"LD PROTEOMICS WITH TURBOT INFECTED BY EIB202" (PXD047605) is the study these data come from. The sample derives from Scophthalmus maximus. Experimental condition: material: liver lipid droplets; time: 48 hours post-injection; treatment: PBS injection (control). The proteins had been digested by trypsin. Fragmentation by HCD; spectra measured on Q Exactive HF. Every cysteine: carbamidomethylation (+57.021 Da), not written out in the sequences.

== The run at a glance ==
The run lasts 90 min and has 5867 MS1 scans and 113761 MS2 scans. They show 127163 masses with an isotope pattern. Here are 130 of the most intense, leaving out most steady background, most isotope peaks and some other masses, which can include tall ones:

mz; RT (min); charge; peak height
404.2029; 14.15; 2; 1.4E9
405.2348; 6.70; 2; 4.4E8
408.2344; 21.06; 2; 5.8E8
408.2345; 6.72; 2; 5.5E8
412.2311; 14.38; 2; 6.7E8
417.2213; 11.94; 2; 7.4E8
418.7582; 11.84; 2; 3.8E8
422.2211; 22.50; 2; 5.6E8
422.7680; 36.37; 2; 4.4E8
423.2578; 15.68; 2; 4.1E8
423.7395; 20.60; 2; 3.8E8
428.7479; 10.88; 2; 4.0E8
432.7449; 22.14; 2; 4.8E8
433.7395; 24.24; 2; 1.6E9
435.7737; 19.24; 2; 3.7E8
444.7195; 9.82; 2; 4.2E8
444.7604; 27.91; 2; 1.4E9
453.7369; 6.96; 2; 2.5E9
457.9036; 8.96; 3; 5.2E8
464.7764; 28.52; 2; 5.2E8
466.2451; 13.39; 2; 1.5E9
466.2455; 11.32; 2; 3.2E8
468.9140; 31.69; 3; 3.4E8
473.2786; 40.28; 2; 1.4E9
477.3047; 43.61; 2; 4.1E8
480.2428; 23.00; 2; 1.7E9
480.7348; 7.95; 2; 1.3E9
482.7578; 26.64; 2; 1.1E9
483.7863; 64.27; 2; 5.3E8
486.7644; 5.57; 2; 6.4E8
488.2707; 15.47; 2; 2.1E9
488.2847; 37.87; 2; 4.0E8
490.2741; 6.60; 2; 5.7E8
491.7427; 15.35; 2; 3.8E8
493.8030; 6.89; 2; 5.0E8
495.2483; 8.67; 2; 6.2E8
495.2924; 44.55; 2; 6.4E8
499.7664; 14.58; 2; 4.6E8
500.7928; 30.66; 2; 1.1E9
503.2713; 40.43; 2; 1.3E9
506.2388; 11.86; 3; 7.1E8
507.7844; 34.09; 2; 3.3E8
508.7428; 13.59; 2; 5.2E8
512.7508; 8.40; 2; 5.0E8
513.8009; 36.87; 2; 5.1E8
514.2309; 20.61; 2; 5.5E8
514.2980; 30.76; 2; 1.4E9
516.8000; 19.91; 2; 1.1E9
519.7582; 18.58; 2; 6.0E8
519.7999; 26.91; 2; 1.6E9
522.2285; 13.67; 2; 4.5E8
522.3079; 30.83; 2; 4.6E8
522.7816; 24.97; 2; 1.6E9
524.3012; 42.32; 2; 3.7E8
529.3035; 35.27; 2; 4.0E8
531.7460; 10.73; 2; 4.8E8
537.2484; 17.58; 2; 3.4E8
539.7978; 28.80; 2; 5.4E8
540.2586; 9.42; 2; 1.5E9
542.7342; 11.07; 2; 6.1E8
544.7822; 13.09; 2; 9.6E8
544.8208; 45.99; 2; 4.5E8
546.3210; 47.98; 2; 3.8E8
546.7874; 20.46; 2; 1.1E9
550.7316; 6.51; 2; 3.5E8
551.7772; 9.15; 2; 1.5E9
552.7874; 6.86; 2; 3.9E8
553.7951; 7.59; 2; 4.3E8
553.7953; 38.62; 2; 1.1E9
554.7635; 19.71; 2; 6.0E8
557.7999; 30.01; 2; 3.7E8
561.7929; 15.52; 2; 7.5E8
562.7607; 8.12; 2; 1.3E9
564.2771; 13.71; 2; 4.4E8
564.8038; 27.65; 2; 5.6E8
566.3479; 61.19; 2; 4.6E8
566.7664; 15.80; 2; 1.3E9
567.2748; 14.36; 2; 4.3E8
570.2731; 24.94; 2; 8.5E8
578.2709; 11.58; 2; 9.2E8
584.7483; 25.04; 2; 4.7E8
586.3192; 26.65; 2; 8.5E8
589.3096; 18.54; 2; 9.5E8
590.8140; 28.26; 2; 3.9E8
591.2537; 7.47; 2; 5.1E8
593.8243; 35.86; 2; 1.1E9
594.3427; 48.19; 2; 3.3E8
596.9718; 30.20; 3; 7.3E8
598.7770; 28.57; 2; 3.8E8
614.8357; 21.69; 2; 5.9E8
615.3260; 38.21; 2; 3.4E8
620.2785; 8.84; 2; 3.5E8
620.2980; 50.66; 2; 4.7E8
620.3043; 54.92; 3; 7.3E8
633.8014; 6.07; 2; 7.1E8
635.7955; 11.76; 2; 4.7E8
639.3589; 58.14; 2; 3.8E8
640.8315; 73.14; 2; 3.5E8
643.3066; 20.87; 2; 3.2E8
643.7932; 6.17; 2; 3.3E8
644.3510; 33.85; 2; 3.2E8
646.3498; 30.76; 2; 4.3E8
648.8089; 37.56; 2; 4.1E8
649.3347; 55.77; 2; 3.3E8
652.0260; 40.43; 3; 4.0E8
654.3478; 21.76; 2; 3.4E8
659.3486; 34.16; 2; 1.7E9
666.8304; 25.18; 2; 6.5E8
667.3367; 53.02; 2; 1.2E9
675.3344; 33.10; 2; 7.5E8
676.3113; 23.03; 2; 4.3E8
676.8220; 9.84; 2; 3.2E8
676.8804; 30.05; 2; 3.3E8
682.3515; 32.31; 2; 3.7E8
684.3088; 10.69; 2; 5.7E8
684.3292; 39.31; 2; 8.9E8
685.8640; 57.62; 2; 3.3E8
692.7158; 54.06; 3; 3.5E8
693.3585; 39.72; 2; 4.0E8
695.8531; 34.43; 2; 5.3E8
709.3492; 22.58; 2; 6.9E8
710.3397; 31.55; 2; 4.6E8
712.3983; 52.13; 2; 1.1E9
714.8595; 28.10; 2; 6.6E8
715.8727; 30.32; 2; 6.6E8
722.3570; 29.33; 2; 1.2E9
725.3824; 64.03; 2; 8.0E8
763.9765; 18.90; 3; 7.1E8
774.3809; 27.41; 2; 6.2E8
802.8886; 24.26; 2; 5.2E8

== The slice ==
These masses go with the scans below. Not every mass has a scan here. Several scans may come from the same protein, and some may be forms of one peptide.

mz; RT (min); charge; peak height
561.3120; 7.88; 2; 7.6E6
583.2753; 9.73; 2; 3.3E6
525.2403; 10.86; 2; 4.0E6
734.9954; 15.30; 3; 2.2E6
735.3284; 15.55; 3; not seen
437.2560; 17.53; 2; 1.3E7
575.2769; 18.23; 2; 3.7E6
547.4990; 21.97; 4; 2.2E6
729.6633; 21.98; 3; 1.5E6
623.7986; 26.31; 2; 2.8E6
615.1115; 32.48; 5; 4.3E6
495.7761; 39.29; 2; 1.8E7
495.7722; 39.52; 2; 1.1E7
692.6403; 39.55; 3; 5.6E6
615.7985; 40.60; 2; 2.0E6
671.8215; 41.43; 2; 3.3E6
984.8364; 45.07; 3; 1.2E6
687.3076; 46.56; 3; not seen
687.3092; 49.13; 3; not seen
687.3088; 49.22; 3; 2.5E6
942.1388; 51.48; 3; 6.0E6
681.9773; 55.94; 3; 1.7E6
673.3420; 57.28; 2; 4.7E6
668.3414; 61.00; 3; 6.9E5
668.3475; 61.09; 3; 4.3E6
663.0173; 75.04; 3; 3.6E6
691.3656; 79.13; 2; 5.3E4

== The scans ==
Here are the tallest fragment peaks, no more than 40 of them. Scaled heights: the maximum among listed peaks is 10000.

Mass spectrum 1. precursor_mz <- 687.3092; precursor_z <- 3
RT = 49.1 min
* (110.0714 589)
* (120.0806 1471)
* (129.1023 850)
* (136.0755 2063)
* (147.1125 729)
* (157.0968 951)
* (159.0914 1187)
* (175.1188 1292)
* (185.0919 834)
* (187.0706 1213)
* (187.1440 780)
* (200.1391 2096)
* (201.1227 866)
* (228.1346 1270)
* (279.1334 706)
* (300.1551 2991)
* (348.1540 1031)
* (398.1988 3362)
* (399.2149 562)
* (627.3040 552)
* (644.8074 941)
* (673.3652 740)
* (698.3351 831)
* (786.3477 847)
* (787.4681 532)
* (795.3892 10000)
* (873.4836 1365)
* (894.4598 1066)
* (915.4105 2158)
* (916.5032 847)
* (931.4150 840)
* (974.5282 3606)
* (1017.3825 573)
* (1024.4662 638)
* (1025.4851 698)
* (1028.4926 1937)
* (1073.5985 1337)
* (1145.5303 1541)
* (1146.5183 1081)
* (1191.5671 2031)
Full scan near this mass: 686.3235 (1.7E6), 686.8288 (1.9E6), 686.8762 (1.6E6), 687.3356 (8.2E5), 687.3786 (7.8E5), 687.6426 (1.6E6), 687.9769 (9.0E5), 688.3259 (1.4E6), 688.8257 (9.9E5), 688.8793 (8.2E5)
Sequences that fit:
1. NTM[Oxidation]WNLDGSMVPAEWHR [0.70]
2. NTMWNLDGSM[Oxidation]VPAEWHR [0.15]
Same sequence; the site is what is uncertain.
Fragment annotation for the first candidate: 175.1188 y1; 627.3040 y4; 698.3351 y5; 795.3892 y6; 398.1988 y6(2+); 894.4598 y7; 1025.4851 y8; 110.0714 imm. H; 159.0914 imm. W
Probably co-isolated: DALVTSLQEQLR (2+, m/z 686.87): 187.0706 b2; 300.1551 b3; 673.3652 y5; 873.4836 y7; 974.5282 y8; 1073.5985 y9

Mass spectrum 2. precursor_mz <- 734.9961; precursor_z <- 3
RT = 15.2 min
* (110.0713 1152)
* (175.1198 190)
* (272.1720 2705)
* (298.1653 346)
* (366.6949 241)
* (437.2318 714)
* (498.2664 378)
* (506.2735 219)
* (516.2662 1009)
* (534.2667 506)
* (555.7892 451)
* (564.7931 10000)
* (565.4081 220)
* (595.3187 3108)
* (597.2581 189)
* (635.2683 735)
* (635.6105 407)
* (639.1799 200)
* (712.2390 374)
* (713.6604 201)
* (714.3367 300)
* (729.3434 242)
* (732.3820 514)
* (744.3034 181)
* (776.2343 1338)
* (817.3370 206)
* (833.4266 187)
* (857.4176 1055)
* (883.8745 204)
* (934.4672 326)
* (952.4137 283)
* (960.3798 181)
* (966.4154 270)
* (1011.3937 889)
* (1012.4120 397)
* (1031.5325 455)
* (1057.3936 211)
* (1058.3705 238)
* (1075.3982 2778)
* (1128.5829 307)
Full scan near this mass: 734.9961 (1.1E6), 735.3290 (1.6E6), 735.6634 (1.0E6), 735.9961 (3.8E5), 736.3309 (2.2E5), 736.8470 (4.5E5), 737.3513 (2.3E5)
Sequences that fit:
1. WLHCM[Oxidation]TDDPPTTHPPEPR [0.99]
Fragment annotation: 175.1198 y1; 272.1720 y2; 498.2664 y4; 595.3187 y5; 298.1653 y5(2+); 732.3820 y6; 366.6949 y6(2+); 833.4266 y7; 934.4672 y8; 1031.5325 y9; 516.2662 y9(2+); 1128.5829 y10; 564.7931 y10(2+); 883.8745 y15(2+); 952.4137 y16(2+); 437.2318 b3; 597.2581 b4; 744.3034 b5; 960.3798 b7; 1075.3982 b8; 966.4154 b16(2+); 555.7892 y10-H2O(2+); 1057.3936 b8-H2O; 713.6604 prec-CH4SO(3+); 534.2667 int. PPTTH; 110.0713 imm. H

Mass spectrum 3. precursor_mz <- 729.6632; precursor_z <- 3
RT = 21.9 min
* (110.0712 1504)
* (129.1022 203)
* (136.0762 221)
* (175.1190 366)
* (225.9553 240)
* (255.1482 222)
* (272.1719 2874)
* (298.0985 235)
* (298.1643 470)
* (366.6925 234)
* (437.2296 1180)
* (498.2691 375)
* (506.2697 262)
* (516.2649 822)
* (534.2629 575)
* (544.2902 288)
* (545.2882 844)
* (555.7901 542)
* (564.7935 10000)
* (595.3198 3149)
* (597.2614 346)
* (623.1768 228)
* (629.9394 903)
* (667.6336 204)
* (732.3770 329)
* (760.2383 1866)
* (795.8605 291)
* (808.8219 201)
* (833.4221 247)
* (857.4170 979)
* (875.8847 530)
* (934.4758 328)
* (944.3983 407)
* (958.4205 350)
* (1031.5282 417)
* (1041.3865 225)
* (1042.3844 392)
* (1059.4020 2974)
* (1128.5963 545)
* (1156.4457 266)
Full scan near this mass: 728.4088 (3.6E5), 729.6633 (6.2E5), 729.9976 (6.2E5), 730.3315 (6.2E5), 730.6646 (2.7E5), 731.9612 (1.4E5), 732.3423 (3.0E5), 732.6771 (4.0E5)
Against scan 2, the neutral mass is about 16.00 Da lighter. The peaks in common include that scan's y6, y6(2+), y7, y8, y9, y9(2+), y10 and y10(2+). Moved by the same mass, divided by the ion's charge: that scan's b8 to 1059.4020, b16(2+) to 958.4205, y15(2+) to 875.8847, y16(2+) to 944.3983.
Sequences that fit:
1. WLHCMTDDPPTTHPPEPR [0.99]
Fragment annotation: 175.1190 y1; 272.1719 y2; 498.2691 y4; 595.3198 y5; 298.1643 y5(2+); 732.3770 y6; 366.6925 y6(2+); 833.4221 y7; 934.4758 y8; 1031.5282 y9; 516.2649 y9(2+); 1128.5963 y10; 564.7935 y10(2+); 795.8605 y14(2+); 875.8847 y15(2+); 944.3983 y16(2+); 629.9394 y16(3+); 667.6336 y17(3+); 437.2296 b3; 597.2614 b4; 1059.4020 b8; 1156.4457 b9; 958.4205 b16(2+); 255.1482 y2-NH3; 555.7901 y10-H2O(2+); 1041.3865 b8-H2O; 298.0985 int. HC; 534.2629 int. PPTTH; 110.0712 imm. H

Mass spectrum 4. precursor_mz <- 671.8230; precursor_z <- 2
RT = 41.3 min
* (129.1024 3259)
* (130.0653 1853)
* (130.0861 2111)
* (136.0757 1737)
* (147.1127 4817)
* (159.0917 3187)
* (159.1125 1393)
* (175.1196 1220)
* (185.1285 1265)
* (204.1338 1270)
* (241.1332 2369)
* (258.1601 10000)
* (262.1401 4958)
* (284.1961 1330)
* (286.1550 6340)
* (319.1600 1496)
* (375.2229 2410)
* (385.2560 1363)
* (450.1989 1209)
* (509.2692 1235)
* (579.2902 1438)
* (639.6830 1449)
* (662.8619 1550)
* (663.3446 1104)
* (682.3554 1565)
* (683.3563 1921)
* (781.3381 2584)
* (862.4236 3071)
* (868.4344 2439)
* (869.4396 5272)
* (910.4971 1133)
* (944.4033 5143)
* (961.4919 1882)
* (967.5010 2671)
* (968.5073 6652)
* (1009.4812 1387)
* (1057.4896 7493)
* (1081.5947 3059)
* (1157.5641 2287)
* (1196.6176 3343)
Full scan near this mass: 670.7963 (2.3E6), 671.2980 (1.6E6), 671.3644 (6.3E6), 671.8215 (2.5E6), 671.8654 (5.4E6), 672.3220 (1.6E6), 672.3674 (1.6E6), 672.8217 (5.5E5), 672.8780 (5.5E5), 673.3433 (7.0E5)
Sequences that fit:
1. WVIYTTEMN[Deamidated]GK [0.99]
Fragment annotation: 147.1127 y1; 204.1338 y2; 319.1600 y3; 450.1989 y4; 781.3381 y7; 944.4033 y8; 1057.4896 y9; 286.1550 b2; 663.3446 b5; 129.1024 y1-H2O; 130.0861 y1-NH3; 258.1601 a2; 136.0757 imm. Y; 159.0917 imm. W

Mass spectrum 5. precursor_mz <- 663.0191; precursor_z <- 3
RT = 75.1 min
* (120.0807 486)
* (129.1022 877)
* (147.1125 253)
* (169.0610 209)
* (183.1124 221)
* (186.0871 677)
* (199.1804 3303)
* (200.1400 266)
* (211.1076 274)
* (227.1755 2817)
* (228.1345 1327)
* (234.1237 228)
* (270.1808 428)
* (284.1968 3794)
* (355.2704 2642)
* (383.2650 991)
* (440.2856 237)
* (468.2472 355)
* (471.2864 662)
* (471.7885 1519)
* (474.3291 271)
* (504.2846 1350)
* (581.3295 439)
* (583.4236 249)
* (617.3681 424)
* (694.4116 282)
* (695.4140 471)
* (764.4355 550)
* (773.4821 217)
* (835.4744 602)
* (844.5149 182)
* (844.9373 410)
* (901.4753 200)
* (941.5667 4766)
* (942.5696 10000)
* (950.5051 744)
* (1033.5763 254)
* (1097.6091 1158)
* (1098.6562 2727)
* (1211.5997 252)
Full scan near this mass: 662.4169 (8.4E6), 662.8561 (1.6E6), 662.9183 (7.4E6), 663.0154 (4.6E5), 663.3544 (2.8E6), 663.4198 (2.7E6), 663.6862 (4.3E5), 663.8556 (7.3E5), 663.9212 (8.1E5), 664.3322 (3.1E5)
Sequences that fit:
1. ANIGFEHMFEEVPIIIK [0.90]
Fragment annotation: 147.1125 y1; 844.9373 y14(2+); 901.4753 y15(2+); 186.0871 b2; 129.1022 y1-H2O; 355.2704 y3-H2O; 169.0610 b2-NH3; 120.0807 imm. F
Probably co-isolated: LIGVPAALDLITK (2+, m/z 662.42): 227.1755 b2; 284.1968 b3; 383.2650 b4; 474.3291 y4; 844.5149 y8; 941.5667 y9

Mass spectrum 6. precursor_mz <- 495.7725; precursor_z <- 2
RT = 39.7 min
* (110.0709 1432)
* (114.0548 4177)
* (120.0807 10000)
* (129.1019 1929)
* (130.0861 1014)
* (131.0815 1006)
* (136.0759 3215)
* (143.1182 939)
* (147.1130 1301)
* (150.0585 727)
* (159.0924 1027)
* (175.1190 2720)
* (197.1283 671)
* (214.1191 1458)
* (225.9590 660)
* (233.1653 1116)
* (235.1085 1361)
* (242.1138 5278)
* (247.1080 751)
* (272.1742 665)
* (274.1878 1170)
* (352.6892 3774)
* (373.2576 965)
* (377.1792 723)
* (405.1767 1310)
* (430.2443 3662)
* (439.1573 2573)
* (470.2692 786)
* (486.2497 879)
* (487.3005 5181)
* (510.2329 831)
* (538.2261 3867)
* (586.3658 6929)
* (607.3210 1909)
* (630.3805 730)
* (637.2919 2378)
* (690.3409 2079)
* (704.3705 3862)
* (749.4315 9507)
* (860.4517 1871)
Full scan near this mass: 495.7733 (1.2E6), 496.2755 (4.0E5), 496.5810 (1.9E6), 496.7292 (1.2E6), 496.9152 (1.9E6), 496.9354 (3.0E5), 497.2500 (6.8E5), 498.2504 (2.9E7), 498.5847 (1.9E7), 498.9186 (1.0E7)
Sequences that fit:
1. [Acetyl]-AQYVNVVR [0.99]
Fragment annotation: 175.1190 y1; 274.1878 y2; 373.2576 y3; 487.3005 y4; 586.3658 y5; 749.4315 y6; 114.0548 b1; 242.1138 b2; 405.1767 b3; 470.2692 y4-NH3; 214.1191 a2; 377.1792 a3; 136.0759 imm. Y

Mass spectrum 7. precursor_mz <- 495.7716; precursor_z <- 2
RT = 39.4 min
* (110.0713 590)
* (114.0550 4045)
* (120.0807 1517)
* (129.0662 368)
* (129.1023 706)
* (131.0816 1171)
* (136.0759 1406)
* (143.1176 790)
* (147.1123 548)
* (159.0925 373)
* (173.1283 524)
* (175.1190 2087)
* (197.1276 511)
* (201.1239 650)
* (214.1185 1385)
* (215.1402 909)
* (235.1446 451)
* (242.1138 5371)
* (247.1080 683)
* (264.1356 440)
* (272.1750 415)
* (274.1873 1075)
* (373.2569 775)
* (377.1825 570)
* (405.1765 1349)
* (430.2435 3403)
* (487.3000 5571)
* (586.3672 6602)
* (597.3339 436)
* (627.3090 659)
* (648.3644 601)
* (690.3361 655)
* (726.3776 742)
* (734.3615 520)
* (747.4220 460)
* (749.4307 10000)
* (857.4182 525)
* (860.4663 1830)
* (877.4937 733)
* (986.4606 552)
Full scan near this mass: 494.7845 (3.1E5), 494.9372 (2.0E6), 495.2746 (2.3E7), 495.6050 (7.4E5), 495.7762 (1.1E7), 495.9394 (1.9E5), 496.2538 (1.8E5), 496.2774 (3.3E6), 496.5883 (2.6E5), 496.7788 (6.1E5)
The same precursor as scan 6 and at about the same time. The peaks in common include scan 6's b2, b3, y1, y2, y3, y4, y5 and y6.
Sequences that fit:
1. [Acetyl]-AQYVNVVR [0.99]
Fragment annotation: 175.1190 y1; 274.1873 y2; 373.2569 y3; 487.3000 y4; 586.3672 y5; 749.4307 y6; 877.4937 y7; 114.0550 b1; 242.1138 b2; 405.1765 b3; 860.4663 y7-NH3; 214.1185 a2; 377.1825 a3; 136.0759 imm. Y

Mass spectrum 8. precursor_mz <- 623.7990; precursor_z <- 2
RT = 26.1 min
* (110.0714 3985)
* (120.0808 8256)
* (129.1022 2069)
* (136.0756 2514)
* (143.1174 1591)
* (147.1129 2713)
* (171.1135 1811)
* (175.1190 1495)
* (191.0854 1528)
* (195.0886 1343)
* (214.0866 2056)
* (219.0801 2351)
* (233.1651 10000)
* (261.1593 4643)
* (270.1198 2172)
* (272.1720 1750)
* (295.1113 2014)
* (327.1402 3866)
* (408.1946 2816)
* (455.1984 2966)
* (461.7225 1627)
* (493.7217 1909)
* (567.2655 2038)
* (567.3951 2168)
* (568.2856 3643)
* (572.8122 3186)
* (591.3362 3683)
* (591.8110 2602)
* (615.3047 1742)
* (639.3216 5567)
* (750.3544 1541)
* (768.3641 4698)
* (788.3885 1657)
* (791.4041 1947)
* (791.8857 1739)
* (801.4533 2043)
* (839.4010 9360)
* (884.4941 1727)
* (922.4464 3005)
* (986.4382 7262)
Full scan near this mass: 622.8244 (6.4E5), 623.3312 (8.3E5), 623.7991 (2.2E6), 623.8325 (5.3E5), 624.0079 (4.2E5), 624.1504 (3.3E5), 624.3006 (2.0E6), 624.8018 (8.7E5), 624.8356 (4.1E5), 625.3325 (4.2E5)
Sequences that fit:
1. LFM[Oxidation]AEALQGHN [0.99]
Fragment annotation: 270.1198 y2; 327.1402 y3; 455.1984 y4; 568.2856 y5; 639.3216 y6; 768.3641 y7; 839.4010 y8; 986.4382 y9; 493.7217 y9(2+); 261.1593 b2; 408.1946 b3; 750.3544 y7-H2O; 461.7225 y9-CH4SO(2+); 233.1651 a2; 191.0854 int. M[Oxidation]A-CO; 195.0886 int. GH; 219.0801 int. M[Oxidation]A; 295.1113 int. FM[Oxidation]; 110.0714 imm. H; 120.0808 imm. F

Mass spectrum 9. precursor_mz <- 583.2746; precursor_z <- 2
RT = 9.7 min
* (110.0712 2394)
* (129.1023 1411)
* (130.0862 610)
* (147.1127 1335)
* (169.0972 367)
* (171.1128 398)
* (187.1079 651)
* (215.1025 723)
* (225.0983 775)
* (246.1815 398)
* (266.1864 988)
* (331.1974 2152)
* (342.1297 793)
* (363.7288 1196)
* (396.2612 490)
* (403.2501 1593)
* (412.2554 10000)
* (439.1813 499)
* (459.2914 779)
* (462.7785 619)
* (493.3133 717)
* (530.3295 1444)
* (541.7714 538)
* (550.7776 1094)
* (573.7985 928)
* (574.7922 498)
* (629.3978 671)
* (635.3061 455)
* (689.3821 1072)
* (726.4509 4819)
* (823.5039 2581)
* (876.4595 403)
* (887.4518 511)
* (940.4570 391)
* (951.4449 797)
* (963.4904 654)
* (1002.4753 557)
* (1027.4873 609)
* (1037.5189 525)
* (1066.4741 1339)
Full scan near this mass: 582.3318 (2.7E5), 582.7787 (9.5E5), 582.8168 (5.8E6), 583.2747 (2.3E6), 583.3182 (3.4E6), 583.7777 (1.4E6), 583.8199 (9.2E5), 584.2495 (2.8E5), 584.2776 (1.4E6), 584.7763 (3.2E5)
Sequences that fit:
1. VDDM[Oxidation]SQDIVK [0.90]
Fragment annotation: 147.1127 y1; 246.1815 y2; 689.3821 y6; 951.4449 y8; 1066.4741 y9; 215.1025 b2; 129.1023 y1-H2O; 130.0862 y1-NH3; 887.4518 y8-CH4SO; 1002.4753 y9-CH4SO; 187.1079 a2

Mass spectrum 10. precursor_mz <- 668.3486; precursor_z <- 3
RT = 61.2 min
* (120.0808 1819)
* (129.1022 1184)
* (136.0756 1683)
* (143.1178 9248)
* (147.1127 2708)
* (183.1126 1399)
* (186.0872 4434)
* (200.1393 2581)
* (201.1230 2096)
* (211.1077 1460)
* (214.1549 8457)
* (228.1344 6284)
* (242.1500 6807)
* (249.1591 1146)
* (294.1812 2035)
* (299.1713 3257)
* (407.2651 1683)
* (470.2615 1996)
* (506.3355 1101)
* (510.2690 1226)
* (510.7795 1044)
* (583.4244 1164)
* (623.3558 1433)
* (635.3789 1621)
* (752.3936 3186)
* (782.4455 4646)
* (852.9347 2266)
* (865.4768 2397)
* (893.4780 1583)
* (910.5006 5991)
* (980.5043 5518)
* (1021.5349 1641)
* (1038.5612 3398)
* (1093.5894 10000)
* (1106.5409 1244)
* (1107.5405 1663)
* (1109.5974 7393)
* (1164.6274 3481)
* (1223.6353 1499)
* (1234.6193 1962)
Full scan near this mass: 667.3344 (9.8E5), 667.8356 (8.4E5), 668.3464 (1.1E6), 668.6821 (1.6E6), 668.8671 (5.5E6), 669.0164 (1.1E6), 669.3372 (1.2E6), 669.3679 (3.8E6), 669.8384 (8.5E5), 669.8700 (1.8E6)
Against scan 5, this peptide measures about 15.99 Da heavier. Recurring here: scan 5's b2 and y1. Shifted by that mass, divided by the ion's charge: that scan's y14(2+) to 852.9347.
Sequences that fit:
1. ANIGFEHM[Oxidation]FEEVPIIIK [0.90]
Fragment annotation: 147.1127 y1; 852.9347 y14(2+); 186.0872 b2; 299.1713 b3; 129.1022 y1-H2O; 120.0808 imm. F
Probably co-isolated: LNAQQFEVLFK (2+, m/z 668.87): 228.1344 b2; 294.1812 y2; 407.2651 y3; 506.3355 y4; 635.3789 y5; 782.4455 y6; 910.5006 y7; 1038.5612 y8; 1109.5974 y9; 1223.6353 y10

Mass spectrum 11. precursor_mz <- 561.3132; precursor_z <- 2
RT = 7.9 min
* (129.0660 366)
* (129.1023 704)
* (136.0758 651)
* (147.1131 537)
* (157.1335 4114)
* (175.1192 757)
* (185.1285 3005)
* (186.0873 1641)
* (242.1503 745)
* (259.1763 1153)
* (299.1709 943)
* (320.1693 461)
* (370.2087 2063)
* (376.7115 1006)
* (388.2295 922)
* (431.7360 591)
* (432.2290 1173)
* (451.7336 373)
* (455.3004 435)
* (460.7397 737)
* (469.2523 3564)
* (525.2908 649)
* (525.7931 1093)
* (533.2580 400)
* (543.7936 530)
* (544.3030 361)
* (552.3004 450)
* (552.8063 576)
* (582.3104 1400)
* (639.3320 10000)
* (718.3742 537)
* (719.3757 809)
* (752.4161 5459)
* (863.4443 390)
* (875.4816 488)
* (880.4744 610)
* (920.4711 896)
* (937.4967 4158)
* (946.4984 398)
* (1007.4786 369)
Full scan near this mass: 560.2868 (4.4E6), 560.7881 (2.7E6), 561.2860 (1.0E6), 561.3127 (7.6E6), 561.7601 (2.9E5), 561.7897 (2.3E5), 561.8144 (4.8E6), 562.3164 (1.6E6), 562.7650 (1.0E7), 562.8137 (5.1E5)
Sequences that fit:
1. ALGQIGGHGGVR [0.99]
Fragment annotation: 175.1192 y1; 388.2295 y4; 525.2908 y5; 582.3104 y6; 639.3320 y7; 320.1693 y7(2+); 752.4161 y8; 376.7115 y8(2+); 880.4744 y9; 937.4967 y10; 469.2523 y10(2+); 525.7931 y11(2+); 185.1285 b2; 242.1503 b3; 370.2087 b4; 863.4443 y9-NH3; 432.2290 y9-NH3(2+); 920.4711 y10-NH3; 460.7397 y10-NH3(2+); 157.1335 a2; 186.0873 int. GQ; 299.1709 int. LGQ

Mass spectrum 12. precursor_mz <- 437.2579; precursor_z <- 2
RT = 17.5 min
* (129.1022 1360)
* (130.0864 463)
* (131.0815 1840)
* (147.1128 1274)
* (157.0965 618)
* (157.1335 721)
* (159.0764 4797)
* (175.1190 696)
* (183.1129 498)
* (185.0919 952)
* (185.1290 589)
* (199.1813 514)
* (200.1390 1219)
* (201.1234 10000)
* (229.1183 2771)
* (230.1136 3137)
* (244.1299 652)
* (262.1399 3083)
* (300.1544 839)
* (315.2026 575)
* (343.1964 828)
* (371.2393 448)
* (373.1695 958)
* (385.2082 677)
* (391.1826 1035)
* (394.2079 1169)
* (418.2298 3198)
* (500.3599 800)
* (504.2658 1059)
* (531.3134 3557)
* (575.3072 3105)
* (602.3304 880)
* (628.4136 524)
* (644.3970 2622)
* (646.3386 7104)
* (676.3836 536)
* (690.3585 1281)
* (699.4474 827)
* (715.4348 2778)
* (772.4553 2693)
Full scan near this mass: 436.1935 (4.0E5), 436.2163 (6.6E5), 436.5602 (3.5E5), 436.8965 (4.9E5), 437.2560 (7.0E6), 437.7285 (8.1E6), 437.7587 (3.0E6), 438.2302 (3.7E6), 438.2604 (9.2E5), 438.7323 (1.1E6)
Sequences that fit:
1. TGALIGVDK [0.99]
Fragment annotation: 147.1128 y1; 262.1399 y2; 418.2298 y4; 531.3134 y5; 644.3970 y6; 715.4348 y7; 772.4553 y8; 159.0764 b2; 230.1136 b3; 343.1964 b4; 129.1022 y1-H2O; 130.0864 y1-NH3; 244.1299 y2-H2O; 131.0815 a2; 315.2026 a4; 157.0965 int. GV; 157.1335 int. AL-CO; 185.1290 int. AL; 385.2082 int. IGVD

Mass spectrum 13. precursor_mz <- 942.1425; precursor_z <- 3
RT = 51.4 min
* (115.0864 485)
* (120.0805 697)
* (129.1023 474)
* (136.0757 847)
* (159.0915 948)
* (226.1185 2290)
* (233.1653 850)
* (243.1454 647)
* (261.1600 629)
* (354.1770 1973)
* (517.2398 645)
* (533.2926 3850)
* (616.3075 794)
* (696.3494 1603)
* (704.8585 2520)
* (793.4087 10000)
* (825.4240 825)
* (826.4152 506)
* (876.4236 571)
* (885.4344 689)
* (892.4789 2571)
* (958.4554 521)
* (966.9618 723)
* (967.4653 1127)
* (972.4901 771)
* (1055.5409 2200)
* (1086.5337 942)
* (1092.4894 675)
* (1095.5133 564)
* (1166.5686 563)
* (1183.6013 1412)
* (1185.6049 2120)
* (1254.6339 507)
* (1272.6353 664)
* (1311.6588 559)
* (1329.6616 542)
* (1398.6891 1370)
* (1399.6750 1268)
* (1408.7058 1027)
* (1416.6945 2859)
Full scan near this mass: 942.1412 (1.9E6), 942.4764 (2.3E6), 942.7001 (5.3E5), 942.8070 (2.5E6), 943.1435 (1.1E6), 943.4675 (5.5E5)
Sequences that fit:
1. FLAEVHQFNVSGSPQQYVPYPTTSK [0.90]
Fragment annotation: 533.2926 y5; 696.3494 y6; 793.4087 y7; 892.4789 y8; 1055.5409 y9; 1183.6013 y10; 1311.6588 y11; 1408.7058 y12; 704.8585 y12(2+); 261.1600 b2; 825.4240 b7; 972.4901 b8; 1086.5337 b9; 1185.6049 b10; 1272.6353 b11; 1329.6616 b12; 1416.6945 b13; 885.4344 b16(2+); 966.9618 b17(2+); 129.1023 y1-H2O; 1166.5686 y10-NH3; 243.1454 b2-H2O; 1254.6339 b11-H2O; 1398.6891 b13-H2O; 1399.6750 b13-NH3; 876.4236 b16-H2O(2+); 958.4554 b17-NH3(2+); 233.1653 a2; 226.1185 int. PQ; 354.1770 int. PQQ; 517.2398 int. PQQY; 616.3075 int. PQQYV; 120.0805 imm. F; 136.0757 imm. Y; 967.4653 b17(2+) isotope

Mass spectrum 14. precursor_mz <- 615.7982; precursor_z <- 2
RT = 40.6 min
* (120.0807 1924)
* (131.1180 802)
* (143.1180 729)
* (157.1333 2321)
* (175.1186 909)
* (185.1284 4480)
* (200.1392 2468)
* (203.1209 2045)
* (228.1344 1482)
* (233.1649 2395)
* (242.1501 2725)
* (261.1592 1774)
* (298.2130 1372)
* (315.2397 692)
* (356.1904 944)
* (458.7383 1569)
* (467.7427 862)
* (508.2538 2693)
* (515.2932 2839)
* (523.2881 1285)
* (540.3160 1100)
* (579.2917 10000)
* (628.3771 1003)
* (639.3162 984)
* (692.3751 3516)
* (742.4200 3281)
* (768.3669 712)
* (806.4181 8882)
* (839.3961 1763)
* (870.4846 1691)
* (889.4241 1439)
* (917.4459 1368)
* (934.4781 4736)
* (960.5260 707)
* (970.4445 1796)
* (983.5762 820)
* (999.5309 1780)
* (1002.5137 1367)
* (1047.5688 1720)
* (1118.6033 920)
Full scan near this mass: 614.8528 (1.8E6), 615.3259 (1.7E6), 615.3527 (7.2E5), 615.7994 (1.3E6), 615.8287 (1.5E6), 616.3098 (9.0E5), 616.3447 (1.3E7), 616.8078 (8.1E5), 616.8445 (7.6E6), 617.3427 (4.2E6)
Relative to scan 8, this peptide measures about 16.00 Da lighter. Shared peaks include scan 8's b2, y6, y7 and y8. Shifted by that mass: scan 8's y9 to 970.4445.
Sequences that fit:
1. LFMAEALQGHN [0.90]
Fragment annotation: 639.3162 y6; 768.3669 y7; 839.3961 y8; 970.4445 y9; 261.1592 b2; 233.1649 a2; 120.0807 imm. F
Probably co-isolated: LGQAGLLM[Oxidation]SAVR (2+, m/z 616.34): 175.1186 y1; 540.3160 b6; 579.2917 y5; 692.3751 y6; 1118.6033 y11

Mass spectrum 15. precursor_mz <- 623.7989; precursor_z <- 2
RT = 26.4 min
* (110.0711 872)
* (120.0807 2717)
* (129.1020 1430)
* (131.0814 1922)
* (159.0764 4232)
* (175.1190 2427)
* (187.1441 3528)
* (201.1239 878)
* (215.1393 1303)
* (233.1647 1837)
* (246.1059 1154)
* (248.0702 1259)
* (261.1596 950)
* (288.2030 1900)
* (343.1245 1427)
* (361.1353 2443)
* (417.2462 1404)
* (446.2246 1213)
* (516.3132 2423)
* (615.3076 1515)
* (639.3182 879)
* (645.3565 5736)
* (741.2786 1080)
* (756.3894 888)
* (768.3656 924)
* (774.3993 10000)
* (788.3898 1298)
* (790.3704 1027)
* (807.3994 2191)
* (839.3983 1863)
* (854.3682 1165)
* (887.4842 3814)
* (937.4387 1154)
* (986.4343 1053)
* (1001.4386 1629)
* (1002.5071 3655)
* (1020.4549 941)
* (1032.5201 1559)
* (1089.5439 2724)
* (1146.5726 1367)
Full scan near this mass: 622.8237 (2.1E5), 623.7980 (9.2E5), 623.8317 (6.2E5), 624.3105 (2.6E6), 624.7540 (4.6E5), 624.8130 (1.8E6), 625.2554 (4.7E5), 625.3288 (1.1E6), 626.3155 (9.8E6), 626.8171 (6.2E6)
The same precursor as scan 8 and at about the same time. Recurring here: scan 8's b2, y6, y7, y8 and y9.
Sequences that fit:
1. LFM[Oxidation]AEALQGHN [0.90]
Fragment annotation: 639.3182 y6; 768.3656 y7; 839.3983 y8; 986.4343 y9; 261.1596 b2; 233.1647 a2; 110.0711 imm. H; 120.0807 imm. F

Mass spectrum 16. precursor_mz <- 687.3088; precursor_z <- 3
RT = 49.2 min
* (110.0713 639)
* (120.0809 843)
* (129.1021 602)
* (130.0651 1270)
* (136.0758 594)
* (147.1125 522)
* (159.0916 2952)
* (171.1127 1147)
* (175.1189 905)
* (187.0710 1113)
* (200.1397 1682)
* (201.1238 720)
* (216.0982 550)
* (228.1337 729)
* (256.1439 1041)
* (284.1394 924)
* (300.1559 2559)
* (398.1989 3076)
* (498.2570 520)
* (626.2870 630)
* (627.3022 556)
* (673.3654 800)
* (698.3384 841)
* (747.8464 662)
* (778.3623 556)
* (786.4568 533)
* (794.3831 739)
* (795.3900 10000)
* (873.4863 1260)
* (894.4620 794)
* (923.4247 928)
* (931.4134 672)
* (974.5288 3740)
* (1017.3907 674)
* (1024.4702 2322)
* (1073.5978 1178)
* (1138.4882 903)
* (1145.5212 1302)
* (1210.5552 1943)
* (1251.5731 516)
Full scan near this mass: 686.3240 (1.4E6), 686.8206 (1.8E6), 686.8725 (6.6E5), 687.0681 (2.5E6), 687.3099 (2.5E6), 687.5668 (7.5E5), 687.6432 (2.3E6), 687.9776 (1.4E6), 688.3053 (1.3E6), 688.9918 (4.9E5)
Sequences that fit:
1. NTM[Oxidation]WNLDGSMVPAEWHR [0.50]
2. NTMWNLDGSM[Oxidation]VPAEWHR [0.35]
Same sequence; the site is what is uncertain.
Fragment annotation for the first candidate: 175.1189 y1; 498.2570 y3; 627.3022 y4; 698.3384 y5; 795.3900 y6; 398.1989 y6(2+); 894.4620 y7; 216.0982 b2; 778.3623 y6-NH3; 747.8464 y13-NH3(2+); 200.1397 int. NL-CO; 228.1337 int. NL; 110.0713 imm. H; 159.0916 imm. W
Probably co-isolated: LGETSVNHNNANPWWTEEFSHFK (4+, m/z 686.82): 147.1125 y1; 171.1127 b2; 300.1559 b3; 794.3831 y6; 923.4247 y7; 1024.4702 y8; 1210.5552 y9; 1251.5731 b12

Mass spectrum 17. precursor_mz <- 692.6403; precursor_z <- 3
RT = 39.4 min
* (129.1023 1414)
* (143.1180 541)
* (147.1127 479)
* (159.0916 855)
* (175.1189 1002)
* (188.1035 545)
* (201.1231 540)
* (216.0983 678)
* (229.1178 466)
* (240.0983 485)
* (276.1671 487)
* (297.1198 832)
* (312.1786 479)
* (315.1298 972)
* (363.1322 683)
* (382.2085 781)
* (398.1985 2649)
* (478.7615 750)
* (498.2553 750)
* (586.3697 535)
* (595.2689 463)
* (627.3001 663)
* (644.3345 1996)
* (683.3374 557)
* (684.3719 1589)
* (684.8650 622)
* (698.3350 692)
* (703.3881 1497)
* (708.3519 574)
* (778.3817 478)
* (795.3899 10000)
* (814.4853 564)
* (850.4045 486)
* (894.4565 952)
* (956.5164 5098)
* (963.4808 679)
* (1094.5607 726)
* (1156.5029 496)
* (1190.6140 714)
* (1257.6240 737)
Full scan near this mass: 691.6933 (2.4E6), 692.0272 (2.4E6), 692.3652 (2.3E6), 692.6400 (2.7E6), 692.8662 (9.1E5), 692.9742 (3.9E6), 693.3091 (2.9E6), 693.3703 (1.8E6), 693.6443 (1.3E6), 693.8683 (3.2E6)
Sequences that fit:
1. NTM[Oxidation]WNLDGSM[Oxidation]VPAEWHR [0.99]
Fragment annotation: 175.1189 y1; 312.1786 y2; 498.2553 y3; 627.3001 y4; 698.3350 y5; 795.3899 y6; 398.1985 y6(2+); 894.4565 y7; 216.0983 b2; 363.1322 b3; 188.1035 a2; 201.1231 int. LD-CO; 229.1178 int. LD; 159.0916 imm. W
Probably co-isolated: KYDYIPNFAVR (2+, m/z 693.36): 683.3374 b5; 703.3881 y6; 1094.5607 y9; 1257.6240 y10

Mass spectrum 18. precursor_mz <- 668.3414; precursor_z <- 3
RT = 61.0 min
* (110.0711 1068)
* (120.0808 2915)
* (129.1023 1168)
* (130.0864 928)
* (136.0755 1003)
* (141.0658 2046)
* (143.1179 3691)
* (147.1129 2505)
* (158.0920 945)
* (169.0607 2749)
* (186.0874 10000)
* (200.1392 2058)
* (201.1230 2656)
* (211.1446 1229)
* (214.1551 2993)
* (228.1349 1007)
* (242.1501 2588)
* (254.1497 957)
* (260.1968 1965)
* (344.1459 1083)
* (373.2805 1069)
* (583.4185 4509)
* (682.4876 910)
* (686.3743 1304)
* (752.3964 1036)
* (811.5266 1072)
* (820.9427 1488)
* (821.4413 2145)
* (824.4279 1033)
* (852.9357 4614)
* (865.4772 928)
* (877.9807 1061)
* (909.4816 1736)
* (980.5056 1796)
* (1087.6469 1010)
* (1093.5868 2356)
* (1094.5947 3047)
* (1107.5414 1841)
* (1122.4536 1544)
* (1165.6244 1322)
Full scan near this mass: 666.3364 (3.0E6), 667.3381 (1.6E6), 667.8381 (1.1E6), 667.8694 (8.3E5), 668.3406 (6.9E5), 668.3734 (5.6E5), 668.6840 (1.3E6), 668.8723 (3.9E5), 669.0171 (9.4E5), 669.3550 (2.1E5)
Same precursor as scan 10 and at about the same time. Shared peaks include that scan's b2, y1 and y14(2+).
Sequences that fit:
1. ANIGFEHM[Oxidation]FEEVPIIIK [0.90]
Fragment annotation: 147.1129 y1; 260.1968 y2; 373.2805 y3; 583.4185 y5; 682.4876 y6; 811.5266 y7; 1087.6469 y9; 686.3743 y11(2+); 824.4279 y13(2+); 852.9357 y14(2+); 909.4816 y15(2+); 186.0874 b2; 129.1023 y1-H2O; 130.0864 y1-NH3; 820.9427 y14-CH4SO(2+); 169.0607 b2-NH3; 158.0920 a2; 200.1392 int. NI-CO; 211.1446 int. PI; 228.1349 int. NI; 110.0711 imm. H; 120.0808 imm. F; 821.4413 y14-CH4SO(2+) isotope

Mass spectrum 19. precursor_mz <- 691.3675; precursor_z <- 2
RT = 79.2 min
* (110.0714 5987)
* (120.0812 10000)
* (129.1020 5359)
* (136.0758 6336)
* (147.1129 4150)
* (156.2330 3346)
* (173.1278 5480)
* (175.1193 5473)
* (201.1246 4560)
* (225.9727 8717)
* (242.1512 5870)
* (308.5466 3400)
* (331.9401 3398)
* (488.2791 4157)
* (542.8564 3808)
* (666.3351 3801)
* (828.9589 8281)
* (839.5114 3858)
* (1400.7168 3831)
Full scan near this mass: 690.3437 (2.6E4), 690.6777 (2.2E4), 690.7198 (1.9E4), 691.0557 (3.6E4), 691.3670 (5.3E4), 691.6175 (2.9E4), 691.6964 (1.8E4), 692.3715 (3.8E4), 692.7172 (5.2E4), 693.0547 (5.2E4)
Sequences that fit: no confident match

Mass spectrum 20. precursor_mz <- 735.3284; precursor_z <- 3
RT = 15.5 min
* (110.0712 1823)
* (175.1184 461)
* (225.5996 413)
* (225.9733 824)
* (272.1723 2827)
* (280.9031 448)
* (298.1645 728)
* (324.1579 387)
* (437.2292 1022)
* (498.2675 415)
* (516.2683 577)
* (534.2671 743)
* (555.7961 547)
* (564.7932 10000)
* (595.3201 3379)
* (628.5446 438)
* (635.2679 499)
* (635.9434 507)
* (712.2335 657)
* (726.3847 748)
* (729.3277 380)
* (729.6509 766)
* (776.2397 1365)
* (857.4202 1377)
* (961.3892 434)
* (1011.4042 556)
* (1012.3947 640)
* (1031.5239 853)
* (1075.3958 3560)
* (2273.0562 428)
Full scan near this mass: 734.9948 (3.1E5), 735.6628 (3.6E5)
Sequences that fit:
1. WLHCM[Oxidation]TDDPPTTHPPEPR isolated at M+1 [0.90]
Fragment annotation: 175.1184 y1; 272.1723 y2; 498.2675 y4; 595.3201 y5; 298.1645 y5(2+); 1031.5239 y9; 516.2683 y9(2+); 564.7932 y10(2+); 437.2292 b3; 1075.3958 b8; 1011.4042 b8-CH4SO; 729.3277 prec-NH3(3+); 324.1579 int. PPE; 534.2671 int. PPTTH; 110.0712 imm. H

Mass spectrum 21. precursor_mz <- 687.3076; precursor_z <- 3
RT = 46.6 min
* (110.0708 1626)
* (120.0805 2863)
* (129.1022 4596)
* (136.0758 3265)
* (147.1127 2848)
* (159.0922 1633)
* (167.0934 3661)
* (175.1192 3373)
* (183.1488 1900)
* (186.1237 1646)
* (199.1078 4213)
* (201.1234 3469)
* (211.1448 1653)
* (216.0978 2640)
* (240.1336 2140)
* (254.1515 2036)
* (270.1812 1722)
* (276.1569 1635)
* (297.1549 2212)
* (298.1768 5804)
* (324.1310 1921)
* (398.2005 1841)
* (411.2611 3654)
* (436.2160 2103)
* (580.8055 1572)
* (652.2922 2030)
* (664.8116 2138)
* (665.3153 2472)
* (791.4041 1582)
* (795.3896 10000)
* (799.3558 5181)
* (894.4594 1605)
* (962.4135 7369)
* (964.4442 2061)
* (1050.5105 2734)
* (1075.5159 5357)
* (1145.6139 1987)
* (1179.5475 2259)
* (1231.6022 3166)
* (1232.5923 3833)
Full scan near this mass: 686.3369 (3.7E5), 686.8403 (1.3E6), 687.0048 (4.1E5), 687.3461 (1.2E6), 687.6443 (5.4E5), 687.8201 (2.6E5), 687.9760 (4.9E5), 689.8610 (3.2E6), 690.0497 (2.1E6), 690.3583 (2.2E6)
Sequences that fit:
1. NTMWNLDGSM[Oxidation]VPAEWHR [0.50]
2. NTM[Oxidation]WNLDGSMVPAEWHR [0.40]
Same sequence; the site is what is uncertain.
Fragment annotation for the first candidate: 175.1192 y1; 795.3896 y6; 398.2005 y6(2+); 894.4594 y7; 216.0978 b2; 110.0708 imm. H; 159.0922 imm. W

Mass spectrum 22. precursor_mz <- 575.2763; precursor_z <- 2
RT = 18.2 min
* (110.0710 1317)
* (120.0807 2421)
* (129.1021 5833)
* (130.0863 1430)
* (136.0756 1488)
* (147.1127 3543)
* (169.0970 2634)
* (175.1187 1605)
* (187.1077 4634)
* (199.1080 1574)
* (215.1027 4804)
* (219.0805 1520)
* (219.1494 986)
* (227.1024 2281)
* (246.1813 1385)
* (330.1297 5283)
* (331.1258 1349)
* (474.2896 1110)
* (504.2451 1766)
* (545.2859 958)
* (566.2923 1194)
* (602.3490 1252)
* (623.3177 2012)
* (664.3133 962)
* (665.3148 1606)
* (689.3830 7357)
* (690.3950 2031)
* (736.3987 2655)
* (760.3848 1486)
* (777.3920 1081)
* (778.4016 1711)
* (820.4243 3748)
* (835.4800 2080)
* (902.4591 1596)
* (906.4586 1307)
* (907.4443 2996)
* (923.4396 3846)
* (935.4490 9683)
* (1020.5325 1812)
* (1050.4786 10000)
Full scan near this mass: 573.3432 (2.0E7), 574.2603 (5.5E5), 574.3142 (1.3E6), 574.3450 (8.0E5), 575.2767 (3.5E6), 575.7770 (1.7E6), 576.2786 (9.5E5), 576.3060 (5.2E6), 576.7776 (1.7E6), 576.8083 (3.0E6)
Relative to scan 9, the neutral mass is about 16.00 Da lighter. Shared peaks include that scan's b2, y1, y2 and y6. Moved by the same mass: that scan's y8 to 935.4490, y9 to 1050.4786.
Sequences that fit:
1. VDDMSQDIVK [0.99]
Fragment annotation: 147.1127 y1; 246.1813 y2; 474.2896 y4; 602.3490 y5; 689.3830 y6; 820.4243 y7; 935.4490 y8; 1050.4786 y9; 215.1027 b2; 330.1297 b3; 129.1021 y1-H2O; 130.0863 y1-NH3; 187.1077 a2; 219.0805 int. MS; 331.1258 int. SQD

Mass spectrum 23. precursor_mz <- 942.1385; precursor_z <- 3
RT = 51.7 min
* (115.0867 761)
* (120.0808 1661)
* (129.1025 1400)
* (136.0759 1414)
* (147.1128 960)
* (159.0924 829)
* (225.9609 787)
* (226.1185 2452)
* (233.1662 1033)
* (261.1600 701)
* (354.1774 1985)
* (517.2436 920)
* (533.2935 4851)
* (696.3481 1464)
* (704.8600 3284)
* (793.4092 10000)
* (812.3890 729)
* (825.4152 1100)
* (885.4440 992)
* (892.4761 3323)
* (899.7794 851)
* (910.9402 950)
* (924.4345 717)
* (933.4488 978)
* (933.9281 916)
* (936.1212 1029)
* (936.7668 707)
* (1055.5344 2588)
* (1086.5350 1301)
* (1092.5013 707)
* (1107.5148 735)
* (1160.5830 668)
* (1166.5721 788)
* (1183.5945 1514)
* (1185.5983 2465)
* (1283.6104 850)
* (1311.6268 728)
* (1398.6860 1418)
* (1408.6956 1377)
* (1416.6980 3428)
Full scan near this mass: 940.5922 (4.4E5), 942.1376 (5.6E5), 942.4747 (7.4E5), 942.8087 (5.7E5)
Same precursor as scan 13 and at about the same time. Shared peaks include scan 13's y5, y6, y7, y8, y9, y10, y12 and y12(2+).
Sequences that fit:
1. FLAEVHQFNVSGSPQQYVPYPTTSK [0.99]
Fragment annotation: 147.1128 y1; 533.2935 y5; 696.3481 y6; 793.4092 y7; 892.4761 y8; 1055.5344 y9; 1183.5945 y10; 1408.6956 y12; 704.8600 y12(2+); 261.1600 b2; 825.4152 b7; 1086.5350 b9; 1185.5983 b10; 1416.6980 b13; 885.4440 b16(2+); 129.1025 y1-H2O; 159.0924 y3-H2O(2+); 1166.5721 y10-NH3; 1311.6268 b12-H2O; 1398.6860 b13-H2O; 812.3890 b15-H2O(2+); 233.1662 a2; 936.1212 prec-H2O(3+); 226.1185 int. PQ; 354.1774 int. PQQ; 517.2436 int. PQQY; 120.0808 imm. F; 136.0759 imm. Y

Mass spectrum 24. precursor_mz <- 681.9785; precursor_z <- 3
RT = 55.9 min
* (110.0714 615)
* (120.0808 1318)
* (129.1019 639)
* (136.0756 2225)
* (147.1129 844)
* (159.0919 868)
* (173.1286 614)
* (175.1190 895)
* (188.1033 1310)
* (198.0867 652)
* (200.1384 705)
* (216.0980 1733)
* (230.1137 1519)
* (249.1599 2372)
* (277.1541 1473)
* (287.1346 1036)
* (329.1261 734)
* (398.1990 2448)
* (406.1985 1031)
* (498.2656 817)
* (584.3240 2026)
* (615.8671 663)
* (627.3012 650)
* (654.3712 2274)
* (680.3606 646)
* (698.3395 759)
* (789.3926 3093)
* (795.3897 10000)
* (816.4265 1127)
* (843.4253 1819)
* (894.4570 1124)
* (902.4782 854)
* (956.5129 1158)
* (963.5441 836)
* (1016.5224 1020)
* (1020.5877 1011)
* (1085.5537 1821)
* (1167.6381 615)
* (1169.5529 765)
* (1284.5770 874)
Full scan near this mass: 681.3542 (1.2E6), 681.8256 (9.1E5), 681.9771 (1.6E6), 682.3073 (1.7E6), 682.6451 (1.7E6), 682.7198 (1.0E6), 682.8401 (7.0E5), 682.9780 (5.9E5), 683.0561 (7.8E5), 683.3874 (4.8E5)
Relative to scan 17, this peptide measures about 31.99 Da lighter. Recurring here: scan 17's b2, y1, y4, y5, y6, y6(2+) and y7.
Sequences that fit:
1. NTMWNLDGSMVPAEWHR [0.99]
Fragment annotation: 175.1190 y1; 627.3012 y4; 698.3395 y5; 795.3897 y6; 398.1990 y6(2+); 894.4570 y7; 1169.5529 y10; 1284.5770 y11; 216.0980 b2; 198.0867 b2-H2O; 329.1261 b3-H2O; 188.1033 a2; 110.0714 imm. H; 159.0919 imm. W
Probably co-isolated: IYEIYSDFALK (2+, m/z 681.36): 147.1129 y1; 277.1541 b2; 406.1985 b3; 680.3606 y6; 843.4253 y7; 956.5129 y8; 1085.5537 y9

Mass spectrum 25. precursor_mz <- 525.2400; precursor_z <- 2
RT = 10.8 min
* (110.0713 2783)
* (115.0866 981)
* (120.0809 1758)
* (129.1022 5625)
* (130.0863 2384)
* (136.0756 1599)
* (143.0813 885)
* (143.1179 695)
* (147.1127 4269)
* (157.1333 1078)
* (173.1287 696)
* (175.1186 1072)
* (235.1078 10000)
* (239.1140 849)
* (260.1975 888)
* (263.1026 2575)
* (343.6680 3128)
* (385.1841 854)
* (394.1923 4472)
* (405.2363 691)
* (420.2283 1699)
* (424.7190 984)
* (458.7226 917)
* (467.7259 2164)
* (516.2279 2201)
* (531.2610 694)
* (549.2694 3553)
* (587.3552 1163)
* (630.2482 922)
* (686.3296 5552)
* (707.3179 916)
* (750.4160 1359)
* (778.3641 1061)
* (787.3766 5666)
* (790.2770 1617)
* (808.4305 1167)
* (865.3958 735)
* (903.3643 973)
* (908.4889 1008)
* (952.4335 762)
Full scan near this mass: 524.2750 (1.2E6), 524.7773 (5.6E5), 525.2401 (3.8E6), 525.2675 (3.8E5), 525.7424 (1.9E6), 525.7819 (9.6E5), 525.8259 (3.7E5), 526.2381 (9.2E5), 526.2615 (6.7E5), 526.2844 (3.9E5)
Sequences that fit:
1. DFTHECLK [0.99]
Fragment annotation: 147.1127 y1; 260.1975 y2; 420.2283 y3; 549.2694 y4; 686.3296 y5; 343.6680 y5(2+); 787.3766 y6; 394.1923 y6(2+); 467.7259 y7(2+); 263.1026 b2; 630.2482 b5; 790.2770 b6; 903.3643 b7; 129.1022 y1-H2O; 130.0863 y1-NH3; 531.2610 y4-H2O; 385.1841 y6-H2O(2+); 458.7226 y7-H2O(2+); 235.1078 a2; 239.1140 int. TH; 110.0713 imm. H; 120.0809 imm. F

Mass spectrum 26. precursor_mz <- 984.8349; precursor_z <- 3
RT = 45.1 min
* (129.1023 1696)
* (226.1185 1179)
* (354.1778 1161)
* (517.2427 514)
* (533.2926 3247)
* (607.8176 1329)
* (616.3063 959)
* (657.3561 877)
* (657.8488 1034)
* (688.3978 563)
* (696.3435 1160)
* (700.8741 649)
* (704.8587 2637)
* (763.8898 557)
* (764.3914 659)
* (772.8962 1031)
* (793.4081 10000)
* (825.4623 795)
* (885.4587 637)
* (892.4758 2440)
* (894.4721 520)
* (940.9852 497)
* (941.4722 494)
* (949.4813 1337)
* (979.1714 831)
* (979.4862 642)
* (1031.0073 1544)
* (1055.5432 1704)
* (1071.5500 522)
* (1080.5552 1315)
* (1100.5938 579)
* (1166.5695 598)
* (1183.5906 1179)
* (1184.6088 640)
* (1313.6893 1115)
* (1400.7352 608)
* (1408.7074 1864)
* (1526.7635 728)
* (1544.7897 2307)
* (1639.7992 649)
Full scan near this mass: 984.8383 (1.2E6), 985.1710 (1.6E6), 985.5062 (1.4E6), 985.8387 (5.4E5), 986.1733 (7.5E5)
Compared with scan 13, this peptide measures about 128.08 Da heavier. Shared peaks include scan 13's y5, y6, y7, y8, y9, y10, y12 and y12(2+). Shifted by that mass, divided by the ion's charge: that scan's b10 to 1313.6893 (b11 here), b11 to 1400.7352 (b12 here), b13 to 1544.7897 (b14 here), b16(2+) to 949.4813 (b17(2+) here), b17(2+) to 1031.0073 (b18(2+) here).
Sequences that fit:
1. KFLAEVHQFNVSGSPQQYVPYPTTSK [0.99]
Fragment annotation: 533.2926 y5; 696.3435 y6; 793.4081 y7; 892.4758 y8; 1055.5432 y9; 1183.5906 y10; 1408.7074 y12; 704.8587 y12(2+); 1639.7992 y15; 688.3978 b6; 825.4623 b7; 1100.5938 b9; 607.8176 b10(2+); 1313.6893 b11; 657.3561 b11(2+); 1400.7352 b12; 700.8741 b12(2+); 1544.7897 b14; 772.8962 b14(2+); 885.4587 b16(2+); 949.4813 b17(2+); 1031.0073 b18(2+); 1080.5552 b19(2+); 129.1023 y1-H2O; 1166.5695 y10-NH3; 1526.7635 b14-H2O; 763.8898 b14-H2O(2+); 764.3914 b14-NH3(2+); 1071.5500 b19-H2O(2+); 979.1714 prec-NH3(3+); 226.1185 int. PQ; 354.1778 int. PQQ; 517.2427 int. PQQY; 616.3063 int. PQQYV

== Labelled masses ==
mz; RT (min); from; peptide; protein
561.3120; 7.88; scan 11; ALGQIGGHGGVR; NDUFA12
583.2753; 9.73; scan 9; VDDM[Oxidation]SQDIVK; Eukaryotic translation initiation factor 3 subunit H (A0A8D3C4K9)
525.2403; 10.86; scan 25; DFTHECLK; Eukaryotic translation initiation factor 3 subunit H (A0A8D3C4K9)
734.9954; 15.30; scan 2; WLHCM[Oxidation]TDDPPTTHPPEPR; NDUFA12
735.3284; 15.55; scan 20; WLHCM[Oxidation]TDDPPTTHPPEPR isolated at M+1; NDUFA12
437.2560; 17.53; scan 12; TGALIGVDK; NDUFA12
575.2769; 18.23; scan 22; VDDMSQDIVK; Eukaryotic translation initiation factor 3 subunit H (A0A8D3C4K9)
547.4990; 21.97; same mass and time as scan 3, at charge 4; WLHCMTDDPPTTHPPEPR; NDUFA12
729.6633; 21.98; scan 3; WLHCMTDDPPTTHPPEPR; NDUFA12
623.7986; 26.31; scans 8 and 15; LFM[Oxidation]AEALQGHN; Eukaryotic translation initiation factor 3 subunit H (A0A8D3C4K9)
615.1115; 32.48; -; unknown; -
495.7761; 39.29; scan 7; [Acetyl]-AQYVNVVR; NDUFA12
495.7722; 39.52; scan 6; [Acetyl]-AQYVNVVR; NDUFA12
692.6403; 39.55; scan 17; NTM[Oxidation]WNLDGSM[Oxidation]VPAEWHR; NDUFA12
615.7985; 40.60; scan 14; LFMAEALQGHN; Eukaryotic translation initiation factor 3 subunit H (A0A8D3C4K9)
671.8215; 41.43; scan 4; WVIYTTEMN[Deamidated]GK; NDUFA12
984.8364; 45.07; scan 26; KFLAEVHQFNVSGSPQQYVPYPTTSK; NDUFA12
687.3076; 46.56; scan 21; NTMWNLDGSM[Oxidation]VPAEWHR (site uncertain); NDUFA12
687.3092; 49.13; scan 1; NTM[Oxidation]WNLDGSMVPAEWHR (site uncertain); NDUFA12
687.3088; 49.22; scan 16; NTM[Oxidation]WNLDGSMVPAEWHR (site uncertain); NDUFA12
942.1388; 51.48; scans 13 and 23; FLAEVHQFNVSGSPQQYVPYPTTSK; NDUFA12
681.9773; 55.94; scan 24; NTMWNLDGSMVPAEWHR; NDUFA12
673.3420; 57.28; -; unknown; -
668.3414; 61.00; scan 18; ANIGFEHM[Oxidation]FEEVPIIIK; Eukaryotic translation initiation factor 3 subunit H (A0A8D3C4K9)
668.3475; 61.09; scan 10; ANIGFEHM[Oxidation]FEEVPIIIK; Eukaryotic translation initiation factor 3 subunit H (A0A8D3C4K9)
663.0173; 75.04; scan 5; ANIGFEHMFEEVPIIIK; Eukaryotic translation initiation factor 3 subunit H (A0A8D3C4K9)
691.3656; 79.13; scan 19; unknown; -

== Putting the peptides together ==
- Scans 1, 2, 3, 4, 6, 7, 11, 12, 13, 16, 17, 20, 21, 23, 24 and 26: 8 peptides of NADH dehydrogenase [ubiquinone] 1 alpha subcomplex subunit 12 (NDUFA12, A0A2U9B395). These scans cover residues 2-9, 11-22, 36-44 and 63-134 of its 147 residues.
- Scans 5, 8, 9, 10, 14, 15, 18, 22 and 25: 4 peptides of Eukaryotic translation initiation factor 3 subunit H (LOC118310575, A0A8D3C4K9). These scans cover residues 172-179, 181-197, 241-250 and 332-342 of its 342 residues.